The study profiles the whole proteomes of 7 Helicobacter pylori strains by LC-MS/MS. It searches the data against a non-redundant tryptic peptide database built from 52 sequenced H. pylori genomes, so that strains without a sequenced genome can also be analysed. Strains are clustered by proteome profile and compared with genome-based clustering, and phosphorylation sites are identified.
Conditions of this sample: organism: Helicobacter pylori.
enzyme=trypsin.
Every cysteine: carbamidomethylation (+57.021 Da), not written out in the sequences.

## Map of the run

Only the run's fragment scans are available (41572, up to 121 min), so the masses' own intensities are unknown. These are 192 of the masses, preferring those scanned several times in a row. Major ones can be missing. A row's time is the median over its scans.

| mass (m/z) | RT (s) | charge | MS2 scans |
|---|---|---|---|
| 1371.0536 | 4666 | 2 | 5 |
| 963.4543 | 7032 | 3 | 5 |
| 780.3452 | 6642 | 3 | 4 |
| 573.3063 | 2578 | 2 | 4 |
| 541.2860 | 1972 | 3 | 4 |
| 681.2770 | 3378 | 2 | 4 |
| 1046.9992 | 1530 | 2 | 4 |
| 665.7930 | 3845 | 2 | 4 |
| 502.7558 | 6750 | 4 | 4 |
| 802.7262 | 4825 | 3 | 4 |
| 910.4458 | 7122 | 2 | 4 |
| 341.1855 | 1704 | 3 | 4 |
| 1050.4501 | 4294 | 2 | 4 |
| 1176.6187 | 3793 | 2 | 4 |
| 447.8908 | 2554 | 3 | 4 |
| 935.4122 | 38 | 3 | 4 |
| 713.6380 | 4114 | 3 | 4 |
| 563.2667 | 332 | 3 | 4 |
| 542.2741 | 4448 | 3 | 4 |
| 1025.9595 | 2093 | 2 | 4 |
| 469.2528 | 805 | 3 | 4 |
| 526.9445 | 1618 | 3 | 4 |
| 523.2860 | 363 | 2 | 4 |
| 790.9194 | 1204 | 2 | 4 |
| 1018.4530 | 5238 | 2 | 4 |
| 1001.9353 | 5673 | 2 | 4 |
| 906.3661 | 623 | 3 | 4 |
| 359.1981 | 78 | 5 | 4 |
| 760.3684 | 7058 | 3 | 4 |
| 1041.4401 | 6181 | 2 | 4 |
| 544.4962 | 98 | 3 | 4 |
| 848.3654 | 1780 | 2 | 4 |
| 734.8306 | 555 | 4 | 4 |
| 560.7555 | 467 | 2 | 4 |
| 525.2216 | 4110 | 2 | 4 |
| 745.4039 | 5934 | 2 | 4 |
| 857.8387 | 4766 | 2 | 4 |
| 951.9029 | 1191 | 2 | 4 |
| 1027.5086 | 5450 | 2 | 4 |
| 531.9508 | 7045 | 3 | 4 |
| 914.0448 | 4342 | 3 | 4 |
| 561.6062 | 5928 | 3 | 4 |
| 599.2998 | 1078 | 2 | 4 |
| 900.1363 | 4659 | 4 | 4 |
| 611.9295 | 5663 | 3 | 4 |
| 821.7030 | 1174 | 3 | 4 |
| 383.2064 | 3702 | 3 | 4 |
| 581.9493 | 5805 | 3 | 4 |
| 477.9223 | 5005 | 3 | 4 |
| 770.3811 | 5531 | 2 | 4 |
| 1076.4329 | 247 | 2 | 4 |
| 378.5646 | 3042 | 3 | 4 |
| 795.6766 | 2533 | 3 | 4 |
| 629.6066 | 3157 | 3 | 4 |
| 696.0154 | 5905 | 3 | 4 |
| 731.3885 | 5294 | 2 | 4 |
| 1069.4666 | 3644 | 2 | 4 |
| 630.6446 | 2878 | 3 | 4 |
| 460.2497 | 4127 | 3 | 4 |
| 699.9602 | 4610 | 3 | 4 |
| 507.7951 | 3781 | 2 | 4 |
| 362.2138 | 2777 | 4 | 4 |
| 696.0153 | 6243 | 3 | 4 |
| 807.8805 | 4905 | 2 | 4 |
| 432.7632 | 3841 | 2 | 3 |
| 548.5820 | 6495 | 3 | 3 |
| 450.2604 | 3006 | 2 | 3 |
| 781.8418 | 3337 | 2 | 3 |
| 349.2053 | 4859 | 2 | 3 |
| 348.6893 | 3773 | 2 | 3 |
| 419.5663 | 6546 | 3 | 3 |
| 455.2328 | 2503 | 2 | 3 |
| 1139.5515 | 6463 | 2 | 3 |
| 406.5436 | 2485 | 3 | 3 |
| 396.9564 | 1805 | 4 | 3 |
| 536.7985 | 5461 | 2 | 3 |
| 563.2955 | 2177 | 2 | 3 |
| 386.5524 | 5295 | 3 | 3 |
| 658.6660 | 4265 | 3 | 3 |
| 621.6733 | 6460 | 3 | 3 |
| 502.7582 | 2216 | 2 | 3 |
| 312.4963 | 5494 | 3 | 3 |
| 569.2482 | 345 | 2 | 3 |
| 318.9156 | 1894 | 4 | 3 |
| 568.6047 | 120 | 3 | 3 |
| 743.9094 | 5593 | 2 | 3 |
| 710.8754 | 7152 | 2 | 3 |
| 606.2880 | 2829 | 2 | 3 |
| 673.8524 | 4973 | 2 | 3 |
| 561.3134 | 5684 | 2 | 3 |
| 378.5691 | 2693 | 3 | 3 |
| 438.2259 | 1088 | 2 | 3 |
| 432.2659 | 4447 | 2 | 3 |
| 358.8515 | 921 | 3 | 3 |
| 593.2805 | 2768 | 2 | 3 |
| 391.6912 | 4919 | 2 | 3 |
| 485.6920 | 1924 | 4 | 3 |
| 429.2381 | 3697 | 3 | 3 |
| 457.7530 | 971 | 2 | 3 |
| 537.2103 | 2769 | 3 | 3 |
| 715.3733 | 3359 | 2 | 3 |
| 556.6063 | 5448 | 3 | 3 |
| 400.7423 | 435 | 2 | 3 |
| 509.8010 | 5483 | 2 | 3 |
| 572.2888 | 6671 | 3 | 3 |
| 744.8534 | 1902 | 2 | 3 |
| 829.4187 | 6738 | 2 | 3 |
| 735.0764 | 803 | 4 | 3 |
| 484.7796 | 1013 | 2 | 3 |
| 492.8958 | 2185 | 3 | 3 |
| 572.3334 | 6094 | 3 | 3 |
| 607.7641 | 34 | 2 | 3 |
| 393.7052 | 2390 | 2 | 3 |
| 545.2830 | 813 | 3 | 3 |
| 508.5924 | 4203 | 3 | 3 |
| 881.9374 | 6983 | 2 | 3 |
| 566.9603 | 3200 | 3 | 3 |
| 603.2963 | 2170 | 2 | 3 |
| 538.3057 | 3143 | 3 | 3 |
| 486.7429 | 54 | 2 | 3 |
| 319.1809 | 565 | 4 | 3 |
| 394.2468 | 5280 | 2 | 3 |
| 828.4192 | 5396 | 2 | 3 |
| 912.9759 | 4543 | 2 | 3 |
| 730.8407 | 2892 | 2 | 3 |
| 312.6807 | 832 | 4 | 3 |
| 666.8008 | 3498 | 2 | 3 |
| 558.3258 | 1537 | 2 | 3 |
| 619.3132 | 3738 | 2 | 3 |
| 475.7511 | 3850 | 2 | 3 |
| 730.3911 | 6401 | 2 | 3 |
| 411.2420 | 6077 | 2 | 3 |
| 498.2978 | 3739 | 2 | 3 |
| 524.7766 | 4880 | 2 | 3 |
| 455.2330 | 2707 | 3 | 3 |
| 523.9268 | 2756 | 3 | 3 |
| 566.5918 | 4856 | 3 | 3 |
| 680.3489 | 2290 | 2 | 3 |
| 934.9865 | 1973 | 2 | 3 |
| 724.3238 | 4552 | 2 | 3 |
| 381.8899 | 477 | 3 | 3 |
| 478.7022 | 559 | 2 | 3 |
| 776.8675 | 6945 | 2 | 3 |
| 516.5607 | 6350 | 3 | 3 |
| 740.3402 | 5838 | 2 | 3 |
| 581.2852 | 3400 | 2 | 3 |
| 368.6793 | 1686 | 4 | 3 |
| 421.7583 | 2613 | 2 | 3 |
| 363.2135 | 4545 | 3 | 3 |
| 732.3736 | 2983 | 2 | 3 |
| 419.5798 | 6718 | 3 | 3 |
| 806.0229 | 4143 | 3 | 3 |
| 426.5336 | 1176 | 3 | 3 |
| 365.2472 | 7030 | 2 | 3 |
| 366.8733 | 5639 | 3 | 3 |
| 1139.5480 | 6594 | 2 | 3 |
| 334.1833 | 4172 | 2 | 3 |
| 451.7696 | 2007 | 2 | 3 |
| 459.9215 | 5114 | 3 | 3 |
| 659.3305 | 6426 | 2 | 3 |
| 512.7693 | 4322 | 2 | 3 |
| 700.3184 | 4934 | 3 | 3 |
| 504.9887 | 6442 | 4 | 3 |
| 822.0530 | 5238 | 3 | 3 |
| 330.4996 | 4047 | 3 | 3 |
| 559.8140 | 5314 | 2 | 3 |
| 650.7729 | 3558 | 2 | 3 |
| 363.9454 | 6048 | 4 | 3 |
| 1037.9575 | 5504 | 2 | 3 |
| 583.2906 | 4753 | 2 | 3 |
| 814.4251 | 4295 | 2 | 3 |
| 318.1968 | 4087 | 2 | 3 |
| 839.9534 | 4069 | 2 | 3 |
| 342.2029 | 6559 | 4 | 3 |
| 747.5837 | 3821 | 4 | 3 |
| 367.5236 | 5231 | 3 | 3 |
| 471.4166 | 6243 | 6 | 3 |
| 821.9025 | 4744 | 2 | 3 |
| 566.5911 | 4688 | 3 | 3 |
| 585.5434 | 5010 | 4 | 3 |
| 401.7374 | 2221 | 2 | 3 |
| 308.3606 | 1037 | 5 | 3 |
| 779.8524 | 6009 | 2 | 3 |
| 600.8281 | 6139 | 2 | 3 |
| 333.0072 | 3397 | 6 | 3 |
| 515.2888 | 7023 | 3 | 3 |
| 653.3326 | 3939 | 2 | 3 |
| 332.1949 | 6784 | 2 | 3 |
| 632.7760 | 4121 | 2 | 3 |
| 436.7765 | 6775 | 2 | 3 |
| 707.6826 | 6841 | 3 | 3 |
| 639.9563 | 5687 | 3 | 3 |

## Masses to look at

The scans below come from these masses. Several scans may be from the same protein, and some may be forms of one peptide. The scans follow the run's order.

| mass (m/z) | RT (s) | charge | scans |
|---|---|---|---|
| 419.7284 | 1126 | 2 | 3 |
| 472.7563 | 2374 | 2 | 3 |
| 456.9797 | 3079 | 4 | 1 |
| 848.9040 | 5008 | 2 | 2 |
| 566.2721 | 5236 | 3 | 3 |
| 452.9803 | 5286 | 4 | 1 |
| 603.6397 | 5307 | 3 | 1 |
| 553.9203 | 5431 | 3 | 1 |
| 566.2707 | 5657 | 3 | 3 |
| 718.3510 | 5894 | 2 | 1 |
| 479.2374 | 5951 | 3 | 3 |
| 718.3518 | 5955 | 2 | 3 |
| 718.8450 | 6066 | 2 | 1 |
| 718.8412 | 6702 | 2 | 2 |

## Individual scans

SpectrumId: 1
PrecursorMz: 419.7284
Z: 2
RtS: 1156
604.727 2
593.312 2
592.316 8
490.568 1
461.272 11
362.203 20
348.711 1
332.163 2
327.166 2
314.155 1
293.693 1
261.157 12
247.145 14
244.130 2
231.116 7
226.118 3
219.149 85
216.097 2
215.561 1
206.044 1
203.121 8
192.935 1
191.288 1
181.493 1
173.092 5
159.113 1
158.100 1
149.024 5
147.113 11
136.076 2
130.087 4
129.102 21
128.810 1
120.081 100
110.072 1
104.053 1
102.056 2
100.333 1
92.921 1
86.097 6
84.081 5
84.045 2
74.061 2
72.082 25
Annotated peaks: 72.082 (imm. V); 74.061 (imm. T); 84.081 (imm. K-NH3); 104.053 (imm. M); 120.081 (imm. F); 129.102 (y1-H2O); 130.087 (y1-NH3); 147.113 (y1); 203.121 (int(VM-CO)); 216.097 (int(TN)); 219.149 (a2); 231.116 (int(VM)); 244.130 (y2-NH3); 247.145 (b2); 261.157 (y2); 314.155 (int(MVT-H2O)); 332.163 (int(MVT)); 362.203 (y3); 461.272 (y4); 592.316 (y5)
Peptide call: FVMVTNK
Confidence in the match: near certain, 99%
Also possible: nothing close

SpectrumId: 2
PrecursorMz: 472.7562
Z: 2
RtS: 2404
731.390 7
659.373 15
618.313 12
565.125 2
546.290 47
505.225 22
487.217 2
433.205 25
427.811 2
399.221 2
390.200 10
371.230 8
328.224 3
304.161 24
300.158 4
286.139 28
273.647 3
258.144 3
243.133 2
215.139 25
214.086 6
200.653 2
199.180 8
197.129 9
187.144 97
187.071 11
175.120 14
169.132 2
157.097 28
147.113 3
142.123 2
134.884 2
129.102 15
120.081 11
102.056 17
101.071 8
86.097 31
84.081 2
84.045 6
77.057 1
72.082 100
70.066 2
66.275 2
Annotated peaks: 72.082 (imm. V); 84.045 (imm. E-H2O); 86.097 (imm. L/I); 102.056 (imm. E); 129.102 (a2); 157.097 (b2); 175.120 (y1); 187.071 (int(GE)); 215.139 (int(EI-CO)); 243.133 (int(EI)); 258.144 (a3); 273.647 (y4(2+)); 286.139 (b3); 300.158 (int(GEI)); 304.161 (y2); 371.230 (a4); 399.221 (b4); 433.205 (y3); 546.290 (y4); 659.373 (y5)
Peptide call: VGEILEER
Confidence in the match: near certain, 99%
Also possible: nothing close

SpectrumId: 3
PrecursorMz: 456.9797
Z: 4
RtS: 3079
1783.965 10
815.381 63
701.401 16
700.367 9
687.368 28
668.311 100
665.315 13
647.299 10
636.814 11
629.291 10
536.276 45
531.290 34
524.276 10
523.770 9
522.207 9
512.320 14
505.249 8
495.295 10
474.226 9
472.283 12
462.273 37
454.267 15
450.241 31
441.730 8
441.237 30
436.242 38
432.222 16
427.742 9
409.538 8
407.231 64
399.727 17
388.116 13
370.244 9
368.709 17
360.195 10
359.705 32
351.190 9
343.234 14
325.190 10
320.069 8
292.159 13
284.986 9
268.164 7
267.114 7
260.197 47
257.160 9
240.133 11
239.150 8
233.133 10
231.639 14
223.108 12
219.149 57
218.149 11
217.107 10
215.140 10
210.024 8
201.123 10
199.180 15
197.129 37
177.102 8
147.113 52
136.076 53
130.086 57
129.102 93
Annotated peaks: 129.102 (y1-H2O); 130.086 (y1-NH3); 136.076 (imm. Y); 147.113 (y1); 239.150 (b2-H2O); 240.133 (b2-NH3); 257.160 (b2); 260.197 (y2); 325.190 (b6(2+)); 343.234 (y3-CH4SO); 359.705 (b7-H2O(2+)); 360.195 (b7-NH3(2+)); 368.709 (b7(2+)); 370.244 (b3); 407.231 (y3); 441.237 (b8-H2O(2+)); 441.730 (b8-NH3(2+)); 450.241 (b8(2+)); 495.295 (b5-NH3); 512.320 (b5); 523.770 (b9(2+)); 524.276 (b9(2+) 13C); 536.276 (y4); 636.814 (b11-NH3(2+)); 647.299 (y5-H2O); 665.315 (y5)
Peptide call: KQIAAHSYFNEEM(ox)IK
Confidence in the match: near certain, 99%
Also possible: nothing close

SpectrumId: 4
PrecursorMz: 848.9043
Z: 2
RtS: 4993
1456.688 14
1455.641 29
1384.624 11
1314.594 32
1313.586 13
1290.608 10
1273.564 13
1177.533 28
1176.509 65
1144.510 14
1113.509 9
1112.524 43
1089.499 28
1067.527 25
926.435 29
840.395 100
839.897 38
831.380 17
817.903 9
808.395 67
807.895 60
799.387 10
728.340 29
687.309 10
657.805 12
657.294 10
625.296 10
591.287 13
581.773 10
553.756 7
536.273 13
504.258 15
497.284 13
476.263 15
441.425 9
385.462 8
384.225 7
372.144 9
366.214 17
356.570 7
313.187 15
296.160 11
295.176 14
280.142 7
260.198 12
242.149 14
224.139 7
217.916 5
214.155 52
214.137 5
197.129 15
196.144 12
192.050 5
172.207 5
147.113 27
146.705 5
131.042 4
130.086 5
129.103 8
Against scan 3, this peptide measures about 128.10 Da lighter. Shared peaks include scan 3's y1, y2 and y4. Shifted by that mass: scan 3's b3 to 242.149 (b2 here), b5 to 384.225 (b4 here).
Annotated peaks: 129.103 (y1-H2O); 130.086 (y1-NH3); 147.113 (y1); 214.155 (a2); 224.139 (b2-H2O); 242.149 (b2); 260.198 (y2); 280.142 (int(AAH)); 295.176 (b3-H2O); 296.160 (b3-NH3); 313.187 (b3); 366.214 (b4-H2O); 384.225 (b4); 504.258 (b5-NH3); 536.273 (y4); 591.287 (b6-NH3); 625.296 (y10-CH4SO(2+)); 657.294 (y10(2+)); 728.340 (y12(2+)); 839.897 (prec-H2O(2+)); 840.395 (prec-NH3(2+)); 926.435 (y7); 1089.499 (y8); 1112.524 (y9-CH4SO); 1144.510 (b10-NH3); 1176.509 (y9); 1273.564 (b11-NH3); 1313.586 (y10); 1384.624 (y11); 1455.641 (y12)
Peptide call: QIAAHSYFNEEM(ox)IK
Confidence in the match: near certain, 99%
Also possible: nothing close

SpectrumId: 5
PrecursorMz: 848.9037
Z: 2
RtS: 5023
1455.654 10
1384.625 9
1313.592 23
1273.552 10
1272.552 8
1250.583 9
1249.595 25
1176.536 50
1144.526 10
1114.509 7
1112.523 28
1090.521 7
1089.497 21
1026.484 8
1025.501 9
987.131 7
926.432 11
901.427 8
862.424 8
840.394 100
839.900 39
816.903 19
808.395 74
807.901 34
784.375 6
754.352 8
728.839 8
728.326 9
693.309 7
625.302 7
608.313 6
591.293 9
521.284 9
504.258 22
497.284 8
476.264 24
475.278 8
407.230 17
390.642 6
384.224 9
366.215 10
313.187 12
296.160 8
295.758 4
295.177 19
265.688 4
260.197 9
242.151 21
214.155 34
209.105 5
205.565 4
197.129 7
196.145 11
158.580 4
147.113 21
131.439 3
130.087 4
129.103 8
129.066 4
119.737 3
Same precursor as scan 4. Recurring here: that scan's y1, y2, y7, y8, y10, y11, y12 and y12(2+).
Annotated peaks: 129.103 (y1-H2O); 130.087 (y1-NH3); 147.113 (y1); 209.105 (int(AH)); 214.155 (a2); 242.151 (b2); 260.197 (y2); 295.177 (b3-H2O); 296.160 (b3-NH3); 313.187 (b3); 366.215 (b4-H2O); 384.224 (b4); 407.230 (y3); 504.258 (b5-NH3); 521.284 (b5); 591.293 (b6-NH3); 608.313 (b6); 728.326 (y12(2+)); 754.352 (b7-NH3); 816.903 (prec-CH4SO(2+)); 839.900 (prec-H2O(2+)); 840.394 (prec-NH3(2+)); 901.427 (b8-NH3); 926.432 (y7); 1025.501 (y8-CH4SO); 1089.497 (y8); 1112.523 (y9-CH4SO); 1144.526 (b10-NH3); 1176.536 (y9); 1272.552 (b11-H2O); 1273.552 (b11-NH3); 1313.592 (y10); 1384.625 (y11); 1455.654 (y12)
Peptide call: QIAAHSYFNEEM(ox)IK
Confidence in the match: near certain, 99%
Also possible: nothing close

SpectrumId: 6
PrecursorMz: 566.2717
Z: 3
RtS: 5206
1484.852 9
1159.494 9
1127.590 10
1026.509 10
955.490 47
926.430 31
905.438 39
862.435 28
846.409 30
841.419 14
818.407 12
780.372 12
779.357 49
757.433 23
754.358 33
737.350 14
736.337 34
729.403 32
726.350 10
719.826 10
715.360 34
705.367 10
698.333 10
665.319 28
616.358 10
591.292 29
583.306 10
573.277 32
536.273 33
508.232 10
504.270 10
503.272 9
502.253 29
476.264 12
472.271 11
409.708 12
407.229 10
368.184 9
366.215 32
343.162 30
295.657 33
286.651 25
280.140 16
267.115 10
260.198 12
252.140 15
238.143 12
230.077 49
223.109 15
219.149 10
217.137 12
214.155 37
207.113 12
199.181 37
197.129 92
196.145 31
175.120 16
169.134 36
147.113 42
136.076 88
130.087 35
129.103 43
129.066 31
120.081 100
The same neutral mass as scan 5, at another charge, but 3 min later. The peaks in common include scan 5's y1, y2, y3 and y7.
Annotated peaks: 120.081 (imm. F); 129.103 (y1-H2O); 130.087 (y1-NH3); 136.076 (imm. Y); 147.113 (y1); 214.155 (a2); 252.140 (b5-H2O(2+)); 260.198 (y2); 280.140 (int(AAH)); 295.657 (b6-H2O(2+)); 366.215 (b4-H2O); 407.229 (y3); 503.272 (b5-H2O); 508.232 (b9-NH3(2+)); 536.273 (y4); 591.292 (b6-NH3); 665.319 (y5); 715.360 (y6-CH4SO); 719.826 (y12-NH3(2+)); 754.358 (b7-NH3); 779.357 (y6); 862.435 (y7-CH4SO); 926.430 (y7); 1159.494 (y9-NH3)
Peptide call: QIAAHSYFNEEM(ox)IK
Confidence in the match: near certain, 99%
Also possible: nothing close

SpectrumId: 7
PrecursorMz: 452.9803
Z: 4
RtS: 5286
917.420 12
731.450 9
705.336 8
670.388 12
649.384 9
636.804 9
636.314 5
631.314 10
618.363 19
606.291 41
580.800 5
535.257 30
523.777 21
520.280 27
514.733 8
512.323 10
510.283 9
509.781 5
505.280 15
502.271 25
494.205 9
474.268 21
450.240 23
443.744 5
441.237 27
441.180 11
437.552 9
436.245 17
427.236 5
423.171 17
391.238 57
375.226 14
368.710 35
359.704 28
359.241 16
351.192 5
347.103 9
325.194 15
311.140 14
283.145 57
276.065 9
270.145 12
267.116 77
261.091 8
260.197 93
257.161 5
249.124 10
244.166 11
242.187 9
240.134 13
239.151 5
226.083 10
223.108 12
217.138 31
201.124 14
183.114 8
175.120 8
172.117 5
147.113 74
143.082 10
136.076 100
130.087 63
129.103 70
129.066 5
Against scan 3, the neutral mass is about 16.00 Da lighter. Shared peaks include scan 3's b2, b5, b6(2+), b7(2+), b8(2+), b9(2+), y1 and y2. Moved by the same mass: scan 3's y3 to 391.238, y4 to 520.280.
Annotated peaks: 129.103 (y1-H2O); 130.087 (y1-NH3); 136.076 (imm. Y); 143.082 (int(AA)); 147.113 (y1); 239.151 (b2-H2O); 240.134 (b2-NH3); 242.187 (y2-H2O); 257.161 (b2); 260.197 (y2); 261.091 (int(EM)); 283.145 (int(YF-CO)); 311.140 (int(YF)); 325.194 (b6(2+)); 359.704 (b7-H2O(2+)); 368.710 (b7(2+)); 391.238 (y3); 441.237 (b8-H2O(2+)); 450.240 (b8(2+)); 502.271 (y4-H2O); 512.323 (b5); 520.280 (y4); 523.777 (b9(2+)); 580.800 (b10(2+)); 631.314 (y5-H2O); 636.314 (b11-H2O(2+)); 636.804 (b11-NH3(2+)); 649.384 (b6)
Peptide call: KQIAAHSYFNEEMIK
Confidence in the match: near certain, 99%
Also possible: nothing close

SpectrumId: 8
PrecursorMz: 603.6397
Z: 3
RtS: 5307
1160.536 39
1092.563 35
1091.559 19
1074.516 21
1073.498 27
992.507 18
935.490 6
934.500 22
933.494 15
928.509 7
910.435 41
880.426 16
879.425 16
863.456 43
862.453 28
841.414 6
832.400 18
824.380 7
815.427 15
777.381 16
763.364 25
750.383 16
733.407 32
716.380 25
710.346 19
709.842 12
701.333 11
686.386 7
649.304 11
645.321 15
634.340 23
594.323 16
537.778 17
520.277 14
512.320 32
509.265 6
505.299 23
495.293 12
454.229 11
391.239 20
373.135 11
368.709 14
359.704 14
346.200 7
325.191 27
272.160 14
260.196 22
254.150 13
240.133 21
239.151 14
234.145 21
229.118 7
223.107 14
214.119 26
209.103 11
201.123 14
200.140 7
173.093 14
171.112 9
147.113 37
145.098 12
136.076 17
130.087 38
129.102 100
The same neutral mass as scan 7, at another charge and at about the same time. Shared peaks include scan 7's b5, b6(2+), b7(2+), y1, y2, y3 and y4.
Annotated peaks: 129.102 (y1-H2O); 130.087 (y1-NH3); 136.076 (imm. Y); 147.113 (y1); 239.151 (b2-H2O); 240.133 (b2-NH3); 260.196 (y2); 325.191 (b6(2+)); 359.704 (b7-H2O(2+)); 368.709 (b7(2+)); 373.135 (int(NEE)); 391.239 (y3); 495.293 (b5-NH3); 512.320 (b5); 520.277 (y4); 645.321 (b11(2+)); 649.304 (y10(2+)); 701.333 (b12-NH3(2+)); 709.842 (b12(2+)); 710.346 (b12(2+) 13C); 763.364 (y6); 832.400 (y14-NH3(2+)); 910.435 (y7); 1073.498 (y8); 1160.536 (y9)
Peptide call: KQIAAHSYFNEEMIK
Confidence in the match: near certain, 99%
Also possible: nothing close
Probable co-eluting peptide: IGTAEVESAISK, charge 2, m/z 602.82; its peaks: 171.112 (b2); 234.145 (y2); 272.160 (b3); 505.299 (y5); 634.340 (y6); 733.407 (y7); 862.453 (y8); 933.494 (y9); 1091.559 (y11)

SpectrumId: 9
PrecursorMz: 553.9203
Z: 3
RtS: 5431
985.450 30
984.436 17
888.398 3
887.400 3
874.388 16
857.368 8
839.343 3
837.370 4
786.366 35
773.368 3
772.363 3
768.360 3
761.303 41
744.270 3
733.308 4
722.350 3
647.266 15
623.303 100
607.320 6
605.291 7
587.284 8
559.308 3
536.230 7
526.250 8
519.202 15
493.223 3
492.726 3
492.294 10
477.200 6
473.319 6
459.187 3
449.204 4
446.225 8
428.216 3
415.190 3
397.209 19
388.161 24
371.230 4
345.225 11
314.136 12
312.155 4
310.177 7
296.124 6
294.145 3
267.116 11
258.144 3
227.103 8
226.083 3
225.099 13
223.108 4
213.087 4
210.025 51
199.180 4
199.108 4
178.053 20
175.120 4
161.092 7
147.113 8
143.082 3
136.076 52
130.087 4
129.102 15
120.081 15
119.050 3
Annotated peaks: 129.102 (y1-H2O); 130.087 (y1-NH3); 136.076 (imm. Y); 147.113 (y1); 199.108 (y3(2+)); 225.099 (b2); 227.103 (int(PE)); 296.124 (int(PES-H2O)); 310.177 (y2); 312.155 (y5(2+)); 314.136 (int(PES)); 388.161 (b3); 397.209 (y3); 477.200 (int(YPES)); 519.202 (b4); 526.250 (y4); 605.291 (y5-H2O); 623.303 (y5); 647.266 (b5); 733.308 (a6); 744.270 (b6-NH3); 761.303 (b6); 768.360 (y6-H2O); 786.366 (y6); 857.368 (b7-NH3); 874.388 (b7)
Peptide call: SHYMQNLYPESYK
Confidence in the match: near certain, 99%
Also possible: nothing close
Probable co-eluting peptide: KGNMEDM(ox)DDDFGLR, charge 3, m/z 553.56; its peaks: 175.120 (y1); 345.225 (y3); 492.294 (y4); 607.320 (y5); 722.350 (y6); 837.370 (y7)

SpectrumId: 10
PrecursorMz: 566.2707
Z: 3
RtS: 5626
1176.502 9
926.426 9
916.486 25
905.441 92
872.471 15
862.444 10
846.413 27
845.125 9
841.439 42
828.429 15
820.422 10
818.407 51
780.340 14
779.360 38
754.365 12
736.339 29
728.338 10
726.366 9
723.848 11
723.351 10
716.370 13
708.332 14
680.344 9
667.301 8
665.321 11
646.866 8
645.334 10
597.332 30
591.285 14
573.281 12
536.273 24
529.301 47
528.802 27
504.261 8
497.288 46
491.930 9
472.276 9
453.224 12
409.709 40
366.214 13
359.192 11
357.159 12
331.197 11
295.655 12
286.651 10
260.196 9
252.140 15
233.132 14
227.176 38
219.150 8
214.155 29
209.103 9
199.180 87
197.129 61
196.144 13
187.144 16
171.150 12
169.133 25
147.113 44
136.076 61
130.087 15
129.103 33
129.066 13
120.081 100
Same neutral mass as scan 5, in a different charge state, but 10 min later. Recurring here: scan 5's y1, y2, y7 and y12(2+).
Annotated peaks: 120.081 (imm. F); 129.103 (y1-H2O); 130.087 (y1-NH3); 136.076 (imm. Y); 147.113 (y1); 214.155 (a2); 252.140 (b5-H2O(2+)); 260.196 (y2); 295.655 (b6-H2O(2+)); 366.214 (b4-H2O); 472.276 (y4-CH4SO); 504.261 (b5-NH3); 536.273 (y4); 591.285 (b6-NH3); 665.321 (y5); 728.338 (y12(2+)); 754.365 (b7-NH3); 779.360 (y6); 926.426 (y7); 1176.502 (y9)
Peptide call: QIAAHSYFNEEM(ox)IK
Confidence in the match: near certain, 99%
Also possible: nothing close

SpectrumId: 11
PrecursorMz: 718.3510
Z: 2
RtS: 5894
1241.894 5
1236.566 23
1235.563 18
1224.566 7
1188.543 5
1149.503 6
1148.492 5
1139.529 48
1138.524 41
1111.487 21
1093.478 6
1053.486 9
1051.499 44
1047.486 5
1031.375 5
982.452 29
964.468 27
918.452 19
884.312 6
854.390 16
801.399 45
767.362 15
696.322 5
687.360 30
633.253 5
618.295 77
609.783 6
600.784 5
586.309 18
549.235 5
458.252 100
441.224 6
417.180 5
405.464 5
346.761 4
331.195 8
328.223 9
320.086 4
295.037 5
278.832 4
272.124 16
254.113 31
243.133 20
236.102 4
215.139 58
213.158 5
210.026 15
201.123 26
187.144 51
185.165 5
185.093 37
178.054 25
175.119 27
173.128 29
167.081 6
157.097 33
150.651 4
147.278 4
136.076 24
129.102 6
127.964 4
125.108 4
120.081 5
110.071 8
Annotated peaks: 136.076 (imm. Y); 157.097 (int(SP-CO)); 167.081 (int(SP-H2O)); 173.128 (a2); 175.119 (y1); 185.093 (int(SP)); 201.123 (b2); 254.113 (int(SPS-H2O)); 272.124 (int(SPS)); 441.224 (y3-NH3); 458.252 (y3); 586.309 (y4); 609.783 (y10-NH3(2+)); 618.295 (y10(2+)); 687.360 (y5); 801.399 (y6); 964.468 (y7); 1051.499 (y8); 1138.524 (y9); 1139.529 (y9 13C); 1235.563 (y10); 1236.566 (y10 13C)
Peptide call: LSPSSYNTQPWR
Confidence in the match: near certain, 99%
Also possible: nothing close

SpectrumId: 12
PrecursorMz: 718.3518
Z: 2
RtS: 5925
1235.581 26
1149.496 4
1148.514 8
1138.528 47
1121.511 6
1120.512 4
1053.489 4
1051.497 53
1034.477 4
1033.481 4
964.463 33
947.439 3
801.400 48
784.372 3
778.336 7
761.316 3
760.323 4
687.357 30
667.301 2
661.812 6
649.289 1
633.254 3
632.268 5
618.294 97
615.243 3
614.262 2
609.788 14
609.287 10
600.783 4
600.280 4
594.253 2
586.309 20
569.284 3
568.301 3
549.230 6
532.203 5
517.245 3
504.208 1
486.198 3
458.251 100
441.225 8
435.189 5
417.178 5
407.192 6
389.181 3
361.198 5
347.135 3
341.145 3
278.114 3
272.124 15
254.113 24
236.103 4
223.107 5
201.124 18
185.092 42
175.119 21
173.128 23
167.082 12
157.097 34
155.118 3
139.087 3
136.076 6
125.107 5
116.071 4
The same precursor as scan 11. Recurring here: that scan's y4, y5, y6, y7, y8, y9, y10 and y10(2+).
Annotated peaks: 136.076 (imm. Y); 157.097 (int(SP-CO)); 167.082 (int(SP-H2O)); 173.128 (a2); 175.119 (y1); 185.092 (int(SP)); 201.124 (b2); 254.113 (int(SPS-H2O)); 272.124 (int(SPS)); 278.114 (int(YN)); 361.198 (y2); 435.189 (int(PSSY)); 441.225 (y3-NH3); 458.251 (y3); 517.245 (y8-H2O(2+)); 549.230 (int(PSSYN)); 568.301 (y4-H2O); 569.284 (y4-NH3); 586.309 (y4); 609.287 (y10-H2O(2+)); 609.788 (y10-H2O(2+) 13C); 618.294 (y10(2+)); 661.812 (y11(2+)); 687.357 (y5); 784.372 (y6-NH3); 801.400 (y6); 947.439 (y7-NH3); 964.463 (y7); 1033.481 (y8-H2O); 1034.477 (y8-NH3); 1051.497 (y8); 1120.512 (y9-H2O); 1121.511 (y9-NH3); 1138.528 (y9); 1235.581 (y10)
Peptide call: LSPSSYNTQPWR
Confidence in the match: near certain, 99%
Also possible: nothing close

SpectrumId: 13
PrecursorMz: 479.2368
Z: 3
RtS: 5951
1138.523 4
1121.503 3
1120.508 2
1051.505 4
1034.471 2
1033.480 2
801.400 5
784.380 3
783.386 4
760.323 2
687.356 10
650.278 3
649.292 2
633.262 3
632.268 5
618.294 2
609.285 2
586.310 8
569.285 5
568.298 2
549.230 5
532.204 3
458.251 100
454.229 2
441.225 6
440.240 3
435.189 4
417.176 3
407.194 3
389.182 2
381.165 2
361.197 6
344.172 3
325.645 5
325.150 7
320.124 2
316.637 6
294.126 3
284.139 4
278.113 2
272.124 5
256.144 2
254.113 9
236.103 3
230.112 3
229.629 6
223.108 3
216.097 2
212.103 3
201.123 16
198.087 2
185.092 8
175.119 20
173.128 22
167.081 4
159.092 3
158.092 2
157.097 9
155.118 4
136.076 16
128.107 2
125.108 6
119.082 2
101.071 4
Same neutral mass as scan 12, at another charge and at about the same time. The peaks in common include that scan's y2, y3, y4, y5, y6, y8, y9 and y10(2+).
Annotated peaks: 101.071 (imm. Q); 136.076 (imm. Y); 157.097 (int(SP-CO)); 158.092 (y1-NH3); 159.092 (imm. W); 167.081 (int(SP-H2O)); 173.128 (a2); 175.119 (y1); 185.092 (int(SP)); 198.087 (int(NT-H2O)); 201.123 (b2); 212.103 (int(TQ-H2O)); 216.097 (int(NT)); 229.629 (y3(2+)); 230.112 (int(TQ)); 254.113 (int(SPS-H2O)); 256.144 (int(PW-CO)); 272.124 (int(SPS)); 278.113 (int(YN)); 284.139 (int(PW)); 344.172 (y2-NH3); 361.197 (y2); 435.189 (int(PSSY)); 440.240 (y3-H2O); 441.225 (y3-NH3); 454.229 (b5-H2O); 458.251 (y3); 549.230 (int(PSSYN)); 568.298 (y4-H2O); 569.285 (y4-NH3); 586.310 (y4); 609.285 (y10-H2O(2+)); 618.294 (y10(2+)); 650.278 (int(PSSYNT)); 687.356 (y5); 783.386 (y6-H2O); 784.380 (y6-NH3); 801.400 (y6); 1033.480 (y8-H2O); 1034.471 (y8-NH3); 1051.505 (y8); 1120.508 (y9-H2O); 1121.503 (y9-NH3); 1138.523 (y9)
Peptide call: LSPSSYNTQPWR
Confidence in the match: near certain, 99%
Also possible: nothing close

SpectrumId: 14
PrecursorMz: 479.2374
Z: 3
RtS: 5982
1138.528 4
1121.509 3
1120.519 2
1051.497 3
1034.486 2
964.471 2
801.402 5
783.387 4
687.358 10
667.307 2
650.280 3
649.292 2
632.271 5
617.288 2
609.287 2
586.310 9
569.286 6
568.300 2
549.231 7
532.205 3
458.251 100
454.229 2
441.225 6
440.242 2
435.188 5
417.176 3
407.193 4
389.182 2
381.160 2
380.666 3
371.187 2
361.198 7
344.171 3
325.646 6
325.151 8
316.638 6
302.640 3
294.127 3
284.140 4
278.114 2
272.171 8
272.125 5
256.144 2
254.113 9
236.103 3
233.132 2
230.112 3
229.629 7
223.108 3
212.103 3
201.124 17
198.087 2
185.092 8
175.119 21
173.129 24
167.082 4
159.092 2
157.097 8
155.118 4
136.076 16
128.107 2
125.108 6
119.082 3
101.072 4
Same neutral mass as scan 12, in a different charge state. Shared peaks include that scan's y2, y3, y4, y5, y6, y7, y8 and y9.
Annotated peaks: 101.072 (imm. Q); 136.076 (imm. Y); 157.097 (int(SP-CO)); 159.092 (imm. W); 167.082 (int(SP-H2O)); 173.129 (a2); 175.119 (y1); 185.092 (int(SP)); 201.124 (b2); 212.103 (int(TQ-H2O)); 229.629 (y3(2+)); 230.112 (int(TQ)); 254.113 (int(SPS-H2O)); 256.144 (int(PW-CO)); 272.125 (int(SPS)); 278.114 (int(YN)); 284.140 (int(PW)); 344.171 (y2-NH3); 361.198 (y2); 435.188 (int(PSSY)); 440.242 (y3-H2O); 441.225 (y3-NH3); 454.229 (b5-H2O); 458.251 (y3); 549.231 (int(PSSYN)); 568.300 (y4-H2O); 569.286 (y4-NH3); 586.310 (y4); 609.287 (y10-H2O(2+)); 617.288 (b6-H2O); 650.280 (int(PSSYNT)); 687.358 (y5); 783.387 (y6-H2O); 801.402 (y6); 964.471 (y7); 1051.497 (y8); 1120.519 (y9-H2O); 1121.509 (y9-NH3); 1138.528 (y9)
Peptide call: LSPSSYNTQPWR
Confidence in the match: near certain, 99%
Also possible: nothing close

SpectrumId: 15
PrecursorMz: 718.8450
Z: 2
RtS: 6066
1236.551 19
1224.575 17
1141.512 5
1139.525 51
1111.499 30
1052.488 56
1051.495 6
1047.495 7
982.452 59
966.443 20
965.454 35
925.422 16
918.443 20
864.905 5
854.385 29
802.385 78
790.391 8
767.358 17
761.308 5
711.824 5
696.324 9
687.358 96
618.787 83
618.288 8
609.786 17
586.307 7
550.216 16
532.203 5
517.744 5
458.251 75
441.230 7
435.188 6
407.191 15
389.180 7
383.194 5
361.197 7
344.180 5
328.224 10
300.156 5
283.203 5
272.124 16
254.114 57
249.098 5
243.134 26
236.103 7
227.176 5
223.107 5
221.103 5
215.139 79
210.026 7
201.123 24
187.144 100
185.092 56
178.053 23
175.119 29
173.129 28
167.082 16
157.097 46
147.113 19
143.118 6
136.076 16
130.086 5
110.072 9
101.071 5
Relative to scan 14, the neutral mass is about 0.99 Da heavier. The peaks in common include that scan's b2, y1, y2, y3, y4 and y5. Moved by the same mass: that scan's y6 to 802.385, y7 to 965.454, y8 to 1052.488, y9 to 1139.525.
Annotated peaks: 101.071 (imm. Q); 136.076 (imm. Y); 157.097 (int(SP-CO)); 167.082 (int(SP-H2O)); 173.129 (a2); 175.119 (y1); 185.092 (int(SP)); 201.123 (b2); 254.114 (int(SPS-H2O)); 272.124 (int(SPS)); 361.197 (y2); 435.188 (int(PSSY)); 441.230 (y3-NH3); 458.251 (y3); 517.744 (y8-H2O(2+)); 550.216 (int(PSSYN(deam))); 586.307 (y4); 609.786 (y10-H2O(2+)); 618.787 (y10(2+)); 687.358 (y5); 802.385 (y6); 965.454 (y7); 1052.488 (y8); 1139.525 (y9); 1236.551 (y10)
Peptide call: LSPSSYN(deam)TQPWR
Confidence in the match: near certain, 99%
Also possible: nothing close

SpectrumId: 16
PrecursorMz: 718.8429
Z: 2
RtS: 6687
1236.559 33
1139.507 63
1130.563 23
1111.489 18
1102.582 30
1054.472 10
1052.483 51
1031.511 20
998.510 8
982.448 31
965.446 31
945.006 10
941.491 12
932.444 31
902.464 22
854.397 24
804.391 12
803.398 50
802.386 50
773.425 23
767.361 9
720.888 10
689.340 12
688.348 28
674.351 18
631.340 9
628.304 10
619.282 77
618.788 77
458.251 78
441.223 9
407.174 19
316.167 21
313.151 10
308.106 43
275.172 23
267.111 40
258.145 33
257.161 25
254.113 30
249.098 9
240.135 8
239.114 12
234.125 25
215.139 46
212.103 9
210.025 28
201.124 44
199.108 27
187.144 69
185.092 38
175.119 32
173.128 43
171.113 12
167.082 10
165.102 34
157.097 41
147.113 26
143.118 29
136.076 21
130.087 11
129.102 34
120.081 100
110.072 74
The same precursor as scan 15, but 10 min later. A modification may sit on another residue here, which would move the fragments between the two sites. Shared peaks include that scan's y1, y3, y6, y7, y8, y9, y10 and y10(2+).
Annotated peaks: 136.076 (imm. Y); 173.128 (a2); 175.119 (y1); 201.124 (b2); 441.223 (y3-NH3); 458.251 (y3); 618.788 (y10(2+)); 688.348 (y5); 802.386 (y6); 965.446 (y7); 1052.483 (y8); 1139.507 (y9); 1236.559 (y10)
Peptide call: LSPSSYNTQ(deam)PWR
Confidence in the match: very likely, 85%
Also possible: LSPSSYN(deam)TQPWR, long shot, 10%

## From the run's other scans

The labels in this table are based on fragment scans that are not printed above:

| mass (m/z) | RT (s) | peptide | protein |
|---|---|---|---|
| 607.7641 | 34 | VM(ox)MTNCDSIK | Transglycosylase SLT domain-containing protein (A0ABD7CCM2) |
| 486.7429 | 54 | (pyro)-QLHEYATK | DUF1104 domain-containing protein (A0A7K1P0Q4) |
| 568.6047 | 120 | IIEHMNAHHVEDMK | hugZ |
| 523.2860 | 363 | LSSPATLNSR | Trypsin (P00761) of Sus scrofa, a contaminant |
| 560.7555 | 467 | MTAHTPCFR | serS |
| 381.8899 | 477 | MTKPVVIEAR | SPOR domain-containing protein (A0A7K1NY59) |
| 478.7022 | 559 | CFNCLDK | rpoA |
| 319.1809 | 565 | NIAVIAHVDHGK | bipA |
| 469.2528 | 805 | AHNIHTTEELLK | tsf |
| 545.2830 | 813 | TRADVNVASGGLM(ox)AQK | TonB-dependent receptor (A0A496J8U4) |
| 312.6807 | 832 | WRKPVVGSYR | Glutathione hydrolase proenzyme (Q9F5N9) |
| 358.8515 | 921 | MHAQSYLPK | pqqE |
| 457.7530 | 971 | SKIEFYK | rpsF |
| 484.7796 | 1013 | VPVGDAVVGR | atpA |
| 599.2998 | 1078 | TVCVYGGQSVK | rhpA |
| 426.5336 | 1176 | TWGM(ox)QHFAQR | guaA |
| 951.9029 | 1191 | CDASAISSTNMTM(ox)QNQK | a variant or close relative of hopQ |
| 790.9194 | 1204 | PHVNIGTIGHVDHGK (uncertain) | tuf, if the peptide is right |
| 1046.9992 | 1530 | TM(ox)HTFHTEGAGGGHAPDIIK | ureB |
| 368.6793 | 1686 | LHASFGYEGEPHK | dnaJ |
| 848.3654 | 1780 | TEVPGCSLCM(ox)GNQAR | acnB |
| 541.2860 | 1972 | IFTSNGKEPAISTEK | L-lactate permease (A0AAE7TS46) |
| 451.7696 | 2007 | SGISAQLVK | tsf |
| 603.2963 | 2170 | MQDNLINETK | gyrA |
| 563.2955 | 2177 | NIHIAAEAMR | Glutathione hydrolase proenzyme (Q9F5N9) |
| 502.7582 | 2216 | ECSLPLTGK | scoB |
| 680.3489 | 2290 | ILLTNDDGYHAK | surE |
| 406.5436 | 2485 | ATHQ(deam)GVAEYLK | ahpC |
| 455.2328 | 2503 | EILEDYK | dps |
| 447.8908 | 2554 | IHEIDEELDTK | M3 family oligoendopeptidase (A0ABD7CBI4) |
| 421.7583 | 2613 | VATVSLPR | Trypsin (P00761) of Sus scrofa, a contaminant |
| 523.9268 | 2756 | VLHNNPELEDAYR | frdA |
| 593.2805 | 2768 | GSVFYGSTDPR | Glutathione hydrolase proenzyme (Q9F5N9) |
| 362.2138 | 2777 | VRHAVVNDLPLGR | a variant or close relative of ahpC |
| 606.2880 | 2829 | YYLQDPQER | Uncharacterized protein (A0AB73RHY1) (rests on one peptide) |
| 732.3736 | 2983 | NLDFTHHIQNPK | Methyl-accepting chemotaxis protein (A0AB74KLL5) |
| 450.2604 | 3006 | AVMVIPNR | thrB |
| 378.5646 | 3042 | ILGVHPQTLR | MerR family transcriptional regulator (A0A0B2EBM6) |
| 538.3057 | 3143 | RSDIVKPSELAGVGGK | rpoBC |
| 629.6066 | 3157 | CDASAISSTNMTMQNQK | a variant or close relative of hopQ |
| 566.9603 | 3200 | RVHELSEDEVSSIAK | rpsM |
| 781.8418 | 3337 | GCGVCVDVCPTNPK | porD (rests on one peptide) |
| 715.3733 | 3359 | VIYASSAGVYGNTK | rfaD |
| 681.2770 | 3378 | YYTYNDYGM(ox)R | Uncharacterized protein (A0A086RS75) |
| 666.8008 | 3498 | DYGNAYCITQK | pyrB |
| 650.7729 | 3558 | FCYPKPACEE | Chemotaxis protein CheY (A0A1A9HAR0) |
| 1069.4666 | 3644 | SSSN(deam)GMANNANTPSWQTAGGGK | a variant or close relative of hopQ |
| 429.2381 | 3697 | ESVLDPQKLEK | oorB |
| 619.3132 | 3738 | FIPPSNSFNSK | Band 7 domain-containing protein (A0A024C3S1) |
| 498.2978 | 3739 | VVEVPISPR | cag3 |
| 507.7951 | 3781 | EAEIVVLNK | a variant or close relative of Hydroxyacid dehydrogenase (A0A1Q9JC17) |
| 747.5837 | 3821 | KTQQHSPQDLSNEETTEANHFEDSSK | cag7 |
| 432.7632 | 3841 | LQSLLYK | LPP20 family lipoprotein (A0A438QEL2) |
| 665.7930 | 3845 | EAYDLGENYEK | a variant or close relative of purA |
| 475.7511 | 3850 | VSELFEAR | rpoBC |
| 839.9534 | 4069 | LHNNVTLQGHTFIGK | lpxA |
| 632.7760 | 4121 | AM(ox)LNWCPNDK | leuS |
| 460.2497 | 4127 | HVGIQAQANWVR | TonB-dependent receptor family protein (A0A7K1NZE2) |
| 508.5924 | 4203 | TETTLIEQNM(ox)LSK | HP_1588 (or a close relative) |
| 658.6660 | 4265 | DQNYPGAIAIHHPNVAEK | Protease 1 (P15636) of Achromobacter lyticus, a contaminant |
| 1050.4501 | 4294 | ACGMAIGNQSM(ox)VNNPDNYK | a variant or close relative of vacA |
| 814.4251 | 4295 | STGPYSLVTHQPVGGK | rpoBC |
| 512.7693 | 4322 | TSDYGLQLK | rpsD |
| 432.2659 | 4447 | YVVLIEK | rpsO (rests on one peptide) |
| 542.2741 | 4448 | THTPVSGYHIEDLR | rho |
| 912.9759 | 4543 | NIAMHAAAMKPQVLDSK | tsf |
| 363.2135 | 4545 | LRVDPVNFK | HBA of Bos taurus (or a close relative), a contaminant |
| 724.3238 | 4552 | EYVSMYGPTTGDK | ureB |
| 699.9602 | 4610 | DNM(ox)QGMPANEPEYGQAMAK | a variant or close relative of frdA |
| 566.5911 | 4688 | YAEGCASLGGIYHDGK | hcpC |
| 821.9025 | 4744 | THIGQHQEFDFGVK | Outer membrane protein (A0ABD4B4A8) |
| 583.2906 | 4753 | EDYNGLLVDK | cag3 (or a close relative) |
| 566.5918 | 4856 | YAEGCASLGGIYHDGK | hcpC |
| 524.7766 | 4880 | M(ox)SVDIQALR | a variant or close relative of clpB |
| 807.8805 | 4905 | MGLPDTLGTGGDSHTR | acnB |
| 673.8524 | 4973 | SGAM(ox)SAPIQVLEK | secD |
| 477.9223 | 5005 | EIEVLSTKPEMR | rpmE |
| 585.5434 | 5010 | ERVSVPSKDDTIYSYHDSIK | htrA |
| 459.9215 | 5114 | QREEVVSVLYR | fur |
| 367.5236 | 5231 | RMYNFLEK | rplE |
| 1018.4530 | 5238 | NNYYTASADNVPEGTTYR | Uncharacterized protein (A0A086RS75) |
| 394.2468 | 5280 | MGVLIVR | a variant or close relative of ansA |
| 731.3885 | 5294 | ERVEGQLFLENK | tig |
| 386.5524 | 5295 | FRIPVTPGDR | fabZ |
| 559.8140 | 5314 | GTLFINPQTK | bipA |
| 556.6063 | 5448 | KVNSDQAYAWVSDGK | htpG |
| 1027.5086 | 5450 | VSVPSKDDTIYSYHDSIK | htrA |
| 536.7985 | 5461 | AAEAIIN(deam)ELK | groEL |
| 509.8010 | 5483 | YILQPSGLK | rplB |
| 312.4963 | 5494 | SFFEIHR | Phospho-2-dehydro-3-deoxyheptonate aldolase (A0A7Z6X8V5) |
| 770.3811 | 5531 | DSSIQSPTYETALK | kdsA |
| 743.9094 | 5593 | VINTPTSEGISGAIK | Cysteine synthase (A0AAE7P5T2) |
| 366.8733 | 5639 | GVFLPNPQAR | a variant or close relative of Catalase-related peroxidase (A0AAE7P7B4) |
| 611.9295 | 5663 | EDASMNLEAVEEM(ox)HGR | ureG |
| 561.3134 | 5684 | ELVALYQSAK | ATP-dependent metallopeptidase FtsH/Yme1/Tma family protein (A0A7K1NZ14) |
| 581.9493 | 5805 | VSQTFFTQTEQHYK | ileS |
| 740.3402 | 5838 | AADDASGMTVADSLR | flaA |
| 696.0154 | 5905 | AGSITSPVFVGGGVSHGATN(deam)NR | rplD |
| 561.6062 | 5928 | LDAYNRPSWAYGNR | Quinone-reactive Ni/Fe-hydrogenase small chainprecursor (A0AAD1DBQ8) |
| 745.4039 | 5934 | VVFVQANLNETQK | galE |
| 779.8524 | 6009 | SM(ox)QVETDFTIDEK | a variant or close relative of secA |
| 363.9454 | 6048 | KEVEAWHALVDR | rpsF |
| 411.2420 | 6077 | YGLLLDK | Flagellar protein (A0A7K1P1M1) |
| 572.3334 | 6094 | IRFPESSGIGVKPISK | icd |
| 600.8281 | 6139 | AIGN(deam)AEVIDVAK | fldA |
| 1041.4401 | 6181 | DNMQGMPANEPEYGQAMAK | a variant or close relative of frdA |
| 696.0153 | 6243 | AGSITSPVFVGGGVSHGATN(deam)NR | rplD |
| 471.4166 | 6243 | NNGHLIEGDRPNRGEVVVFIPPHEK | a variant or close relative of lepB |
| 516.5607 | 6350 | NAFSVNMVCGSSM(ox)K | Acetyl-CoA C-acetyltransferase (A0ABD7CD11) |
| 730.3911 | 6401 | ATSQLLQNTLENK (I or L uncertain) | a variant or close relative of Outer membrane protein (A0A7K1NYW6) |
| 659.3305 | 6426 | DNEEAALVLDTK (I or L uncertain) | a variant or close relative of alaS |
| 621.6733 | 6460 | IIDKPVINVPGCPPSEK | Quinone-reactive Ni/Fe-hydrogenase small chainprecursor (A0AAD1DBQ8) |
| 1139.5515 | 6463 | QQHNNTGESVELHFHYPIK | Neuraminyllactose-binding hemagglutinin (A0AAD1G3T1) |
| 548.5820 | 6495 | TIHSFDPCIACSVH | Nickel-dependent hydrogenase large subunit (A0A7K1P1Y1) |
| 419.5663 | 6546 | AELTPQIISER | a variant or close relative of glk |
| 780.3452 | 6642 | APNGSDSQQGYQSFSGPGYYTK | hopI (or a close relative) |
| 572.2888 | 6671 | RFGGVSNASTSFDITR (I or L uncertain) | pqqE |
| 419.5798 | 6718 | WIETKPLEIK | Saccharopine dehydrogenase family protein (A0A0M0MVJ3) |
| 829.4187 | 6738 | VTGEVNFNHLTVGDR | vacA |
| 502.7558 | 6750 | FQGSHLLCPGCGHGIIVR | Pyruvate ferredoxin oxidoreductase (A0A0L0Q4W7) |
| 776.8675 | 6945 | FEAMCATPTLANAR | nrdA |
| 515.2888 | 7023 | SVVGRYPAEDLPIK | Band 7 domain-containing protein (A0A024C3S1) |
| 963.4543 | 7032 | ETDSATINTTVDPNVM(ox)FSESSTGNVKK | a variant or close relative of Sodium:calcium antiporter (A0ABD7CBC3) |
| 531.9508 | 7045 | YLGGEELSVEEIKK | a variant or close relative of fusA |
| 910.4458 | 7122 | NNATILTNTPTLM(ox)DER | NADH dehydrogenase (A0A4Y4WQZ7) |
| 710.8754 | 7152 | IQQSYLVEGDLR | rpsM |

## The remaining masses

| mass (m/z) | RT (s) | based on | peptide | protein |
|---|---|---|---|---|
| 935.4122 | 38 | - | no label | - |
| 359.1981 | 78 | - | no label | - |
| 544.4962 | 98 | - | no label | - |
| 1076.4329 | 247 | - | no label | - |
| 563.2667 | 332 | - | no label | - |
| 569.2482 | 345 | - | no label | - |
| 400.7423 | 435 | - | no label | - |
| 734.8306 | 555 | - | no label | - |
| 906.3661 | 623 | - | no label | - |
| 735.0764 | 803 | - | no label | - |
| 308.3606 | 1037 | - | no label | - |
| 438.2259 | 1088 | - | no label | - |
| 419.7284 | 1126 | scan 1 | FVMVTNK | rdxA |
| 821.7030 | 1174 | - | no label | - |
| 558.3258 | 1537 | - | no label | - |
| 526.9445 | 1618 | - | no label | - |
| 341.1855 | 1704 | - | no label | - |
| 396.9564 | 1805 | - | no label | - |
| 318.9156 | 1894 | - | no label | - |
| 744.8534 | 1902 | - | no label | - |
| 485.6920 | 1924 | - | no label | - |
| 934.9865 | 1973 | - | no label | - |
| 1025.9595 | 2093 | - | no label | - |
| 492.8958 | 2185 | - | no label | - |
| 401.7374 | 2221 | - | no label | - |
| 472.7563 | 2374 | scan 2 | VGEILEER | rdxA |
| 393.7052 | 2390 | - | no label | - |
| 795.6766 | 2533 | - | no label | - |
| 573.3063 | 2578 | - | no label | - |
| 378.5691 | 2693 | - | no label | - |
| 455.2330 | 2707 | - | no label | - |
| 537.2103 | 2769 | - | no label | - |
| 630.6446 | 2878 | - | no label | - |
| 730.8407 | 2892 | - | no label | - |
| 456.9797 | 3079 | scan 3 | KQIAAHSYFNEEM(ox)IK | rdxA |
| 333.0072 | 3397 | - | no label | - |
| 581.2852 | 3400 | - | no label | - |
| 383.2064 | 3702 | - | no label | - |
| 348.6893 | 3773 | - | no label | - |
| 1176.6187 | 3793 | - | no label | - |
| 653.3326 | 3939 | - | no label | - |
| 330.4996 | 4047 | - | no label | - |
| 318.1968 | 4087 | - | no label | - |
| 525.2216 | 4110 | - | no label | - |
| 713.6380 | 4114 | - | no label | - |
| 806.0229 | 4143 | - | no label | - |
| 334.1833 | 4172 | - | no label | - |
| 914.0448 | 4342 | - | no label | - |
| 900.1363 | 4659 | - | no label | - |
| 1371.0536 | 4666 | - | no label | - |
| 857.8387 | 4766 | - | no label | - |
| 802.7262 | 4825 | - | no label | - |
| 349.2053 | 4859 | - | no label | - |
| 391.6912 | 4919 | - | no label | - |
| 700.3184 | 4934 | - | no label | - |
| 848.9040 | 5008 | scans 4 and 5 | QIAAHSYFNEEM(ox)IK | rdxA |
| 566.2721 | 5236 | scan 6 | QIAAHSYFNEEM(ox)IK | rdxA |
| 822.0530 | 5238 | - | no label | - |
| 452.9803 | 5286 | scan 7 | KQIAAHSYFNEEMIK | rdxA |
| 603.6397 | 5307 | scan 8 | KQIAAHSYFNEEMIK | rdxA |
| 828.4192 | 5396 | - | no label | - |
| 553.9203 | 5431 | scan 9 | SHYMQNLYPESYK | rdxA |
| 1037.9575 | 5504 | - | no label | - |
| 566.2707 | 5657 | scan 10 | QIAAHSYFNEEM(ox)IK | rdxA |
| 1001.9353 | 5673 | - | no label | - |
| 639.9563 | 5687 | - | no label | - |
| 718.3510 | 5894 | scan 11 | LSPSSYNTQPWR | rdxA |
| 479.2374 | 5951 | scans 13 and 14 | LSPSSYNTQPWR | rdxA |
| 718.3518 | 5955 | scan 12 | LSPSSYNTQPWR | rdxA |
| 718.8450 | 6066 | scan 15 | LSPSSYN(deam)TQPWR | rdxA |
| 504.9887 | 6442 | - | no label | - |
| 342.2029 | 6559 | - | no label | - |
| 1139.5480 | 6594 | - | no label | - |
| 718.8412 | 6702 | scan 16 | LSPSSYNTQ(deam)PWR (site uncertain) | rdxA |
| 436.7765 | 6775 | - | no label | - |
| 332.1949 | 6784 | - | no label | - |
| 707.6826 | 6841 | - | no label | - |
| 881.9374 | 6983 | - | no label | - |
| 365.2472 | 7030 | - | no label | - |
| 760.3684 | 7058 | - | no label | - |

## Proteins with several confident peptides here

- Scans 1, 2, 3, 4, 5, 6, 7, 8, 9, 10, 11, 12, 13, 14, 15 and 16: 6 peptides of Oxygen-insensitive NADPH nitroreductase (rdxA, A0A1B4YC80). These scans cover residues 42-60, 64-78, 98-110 and 169-176 of its 210 residues.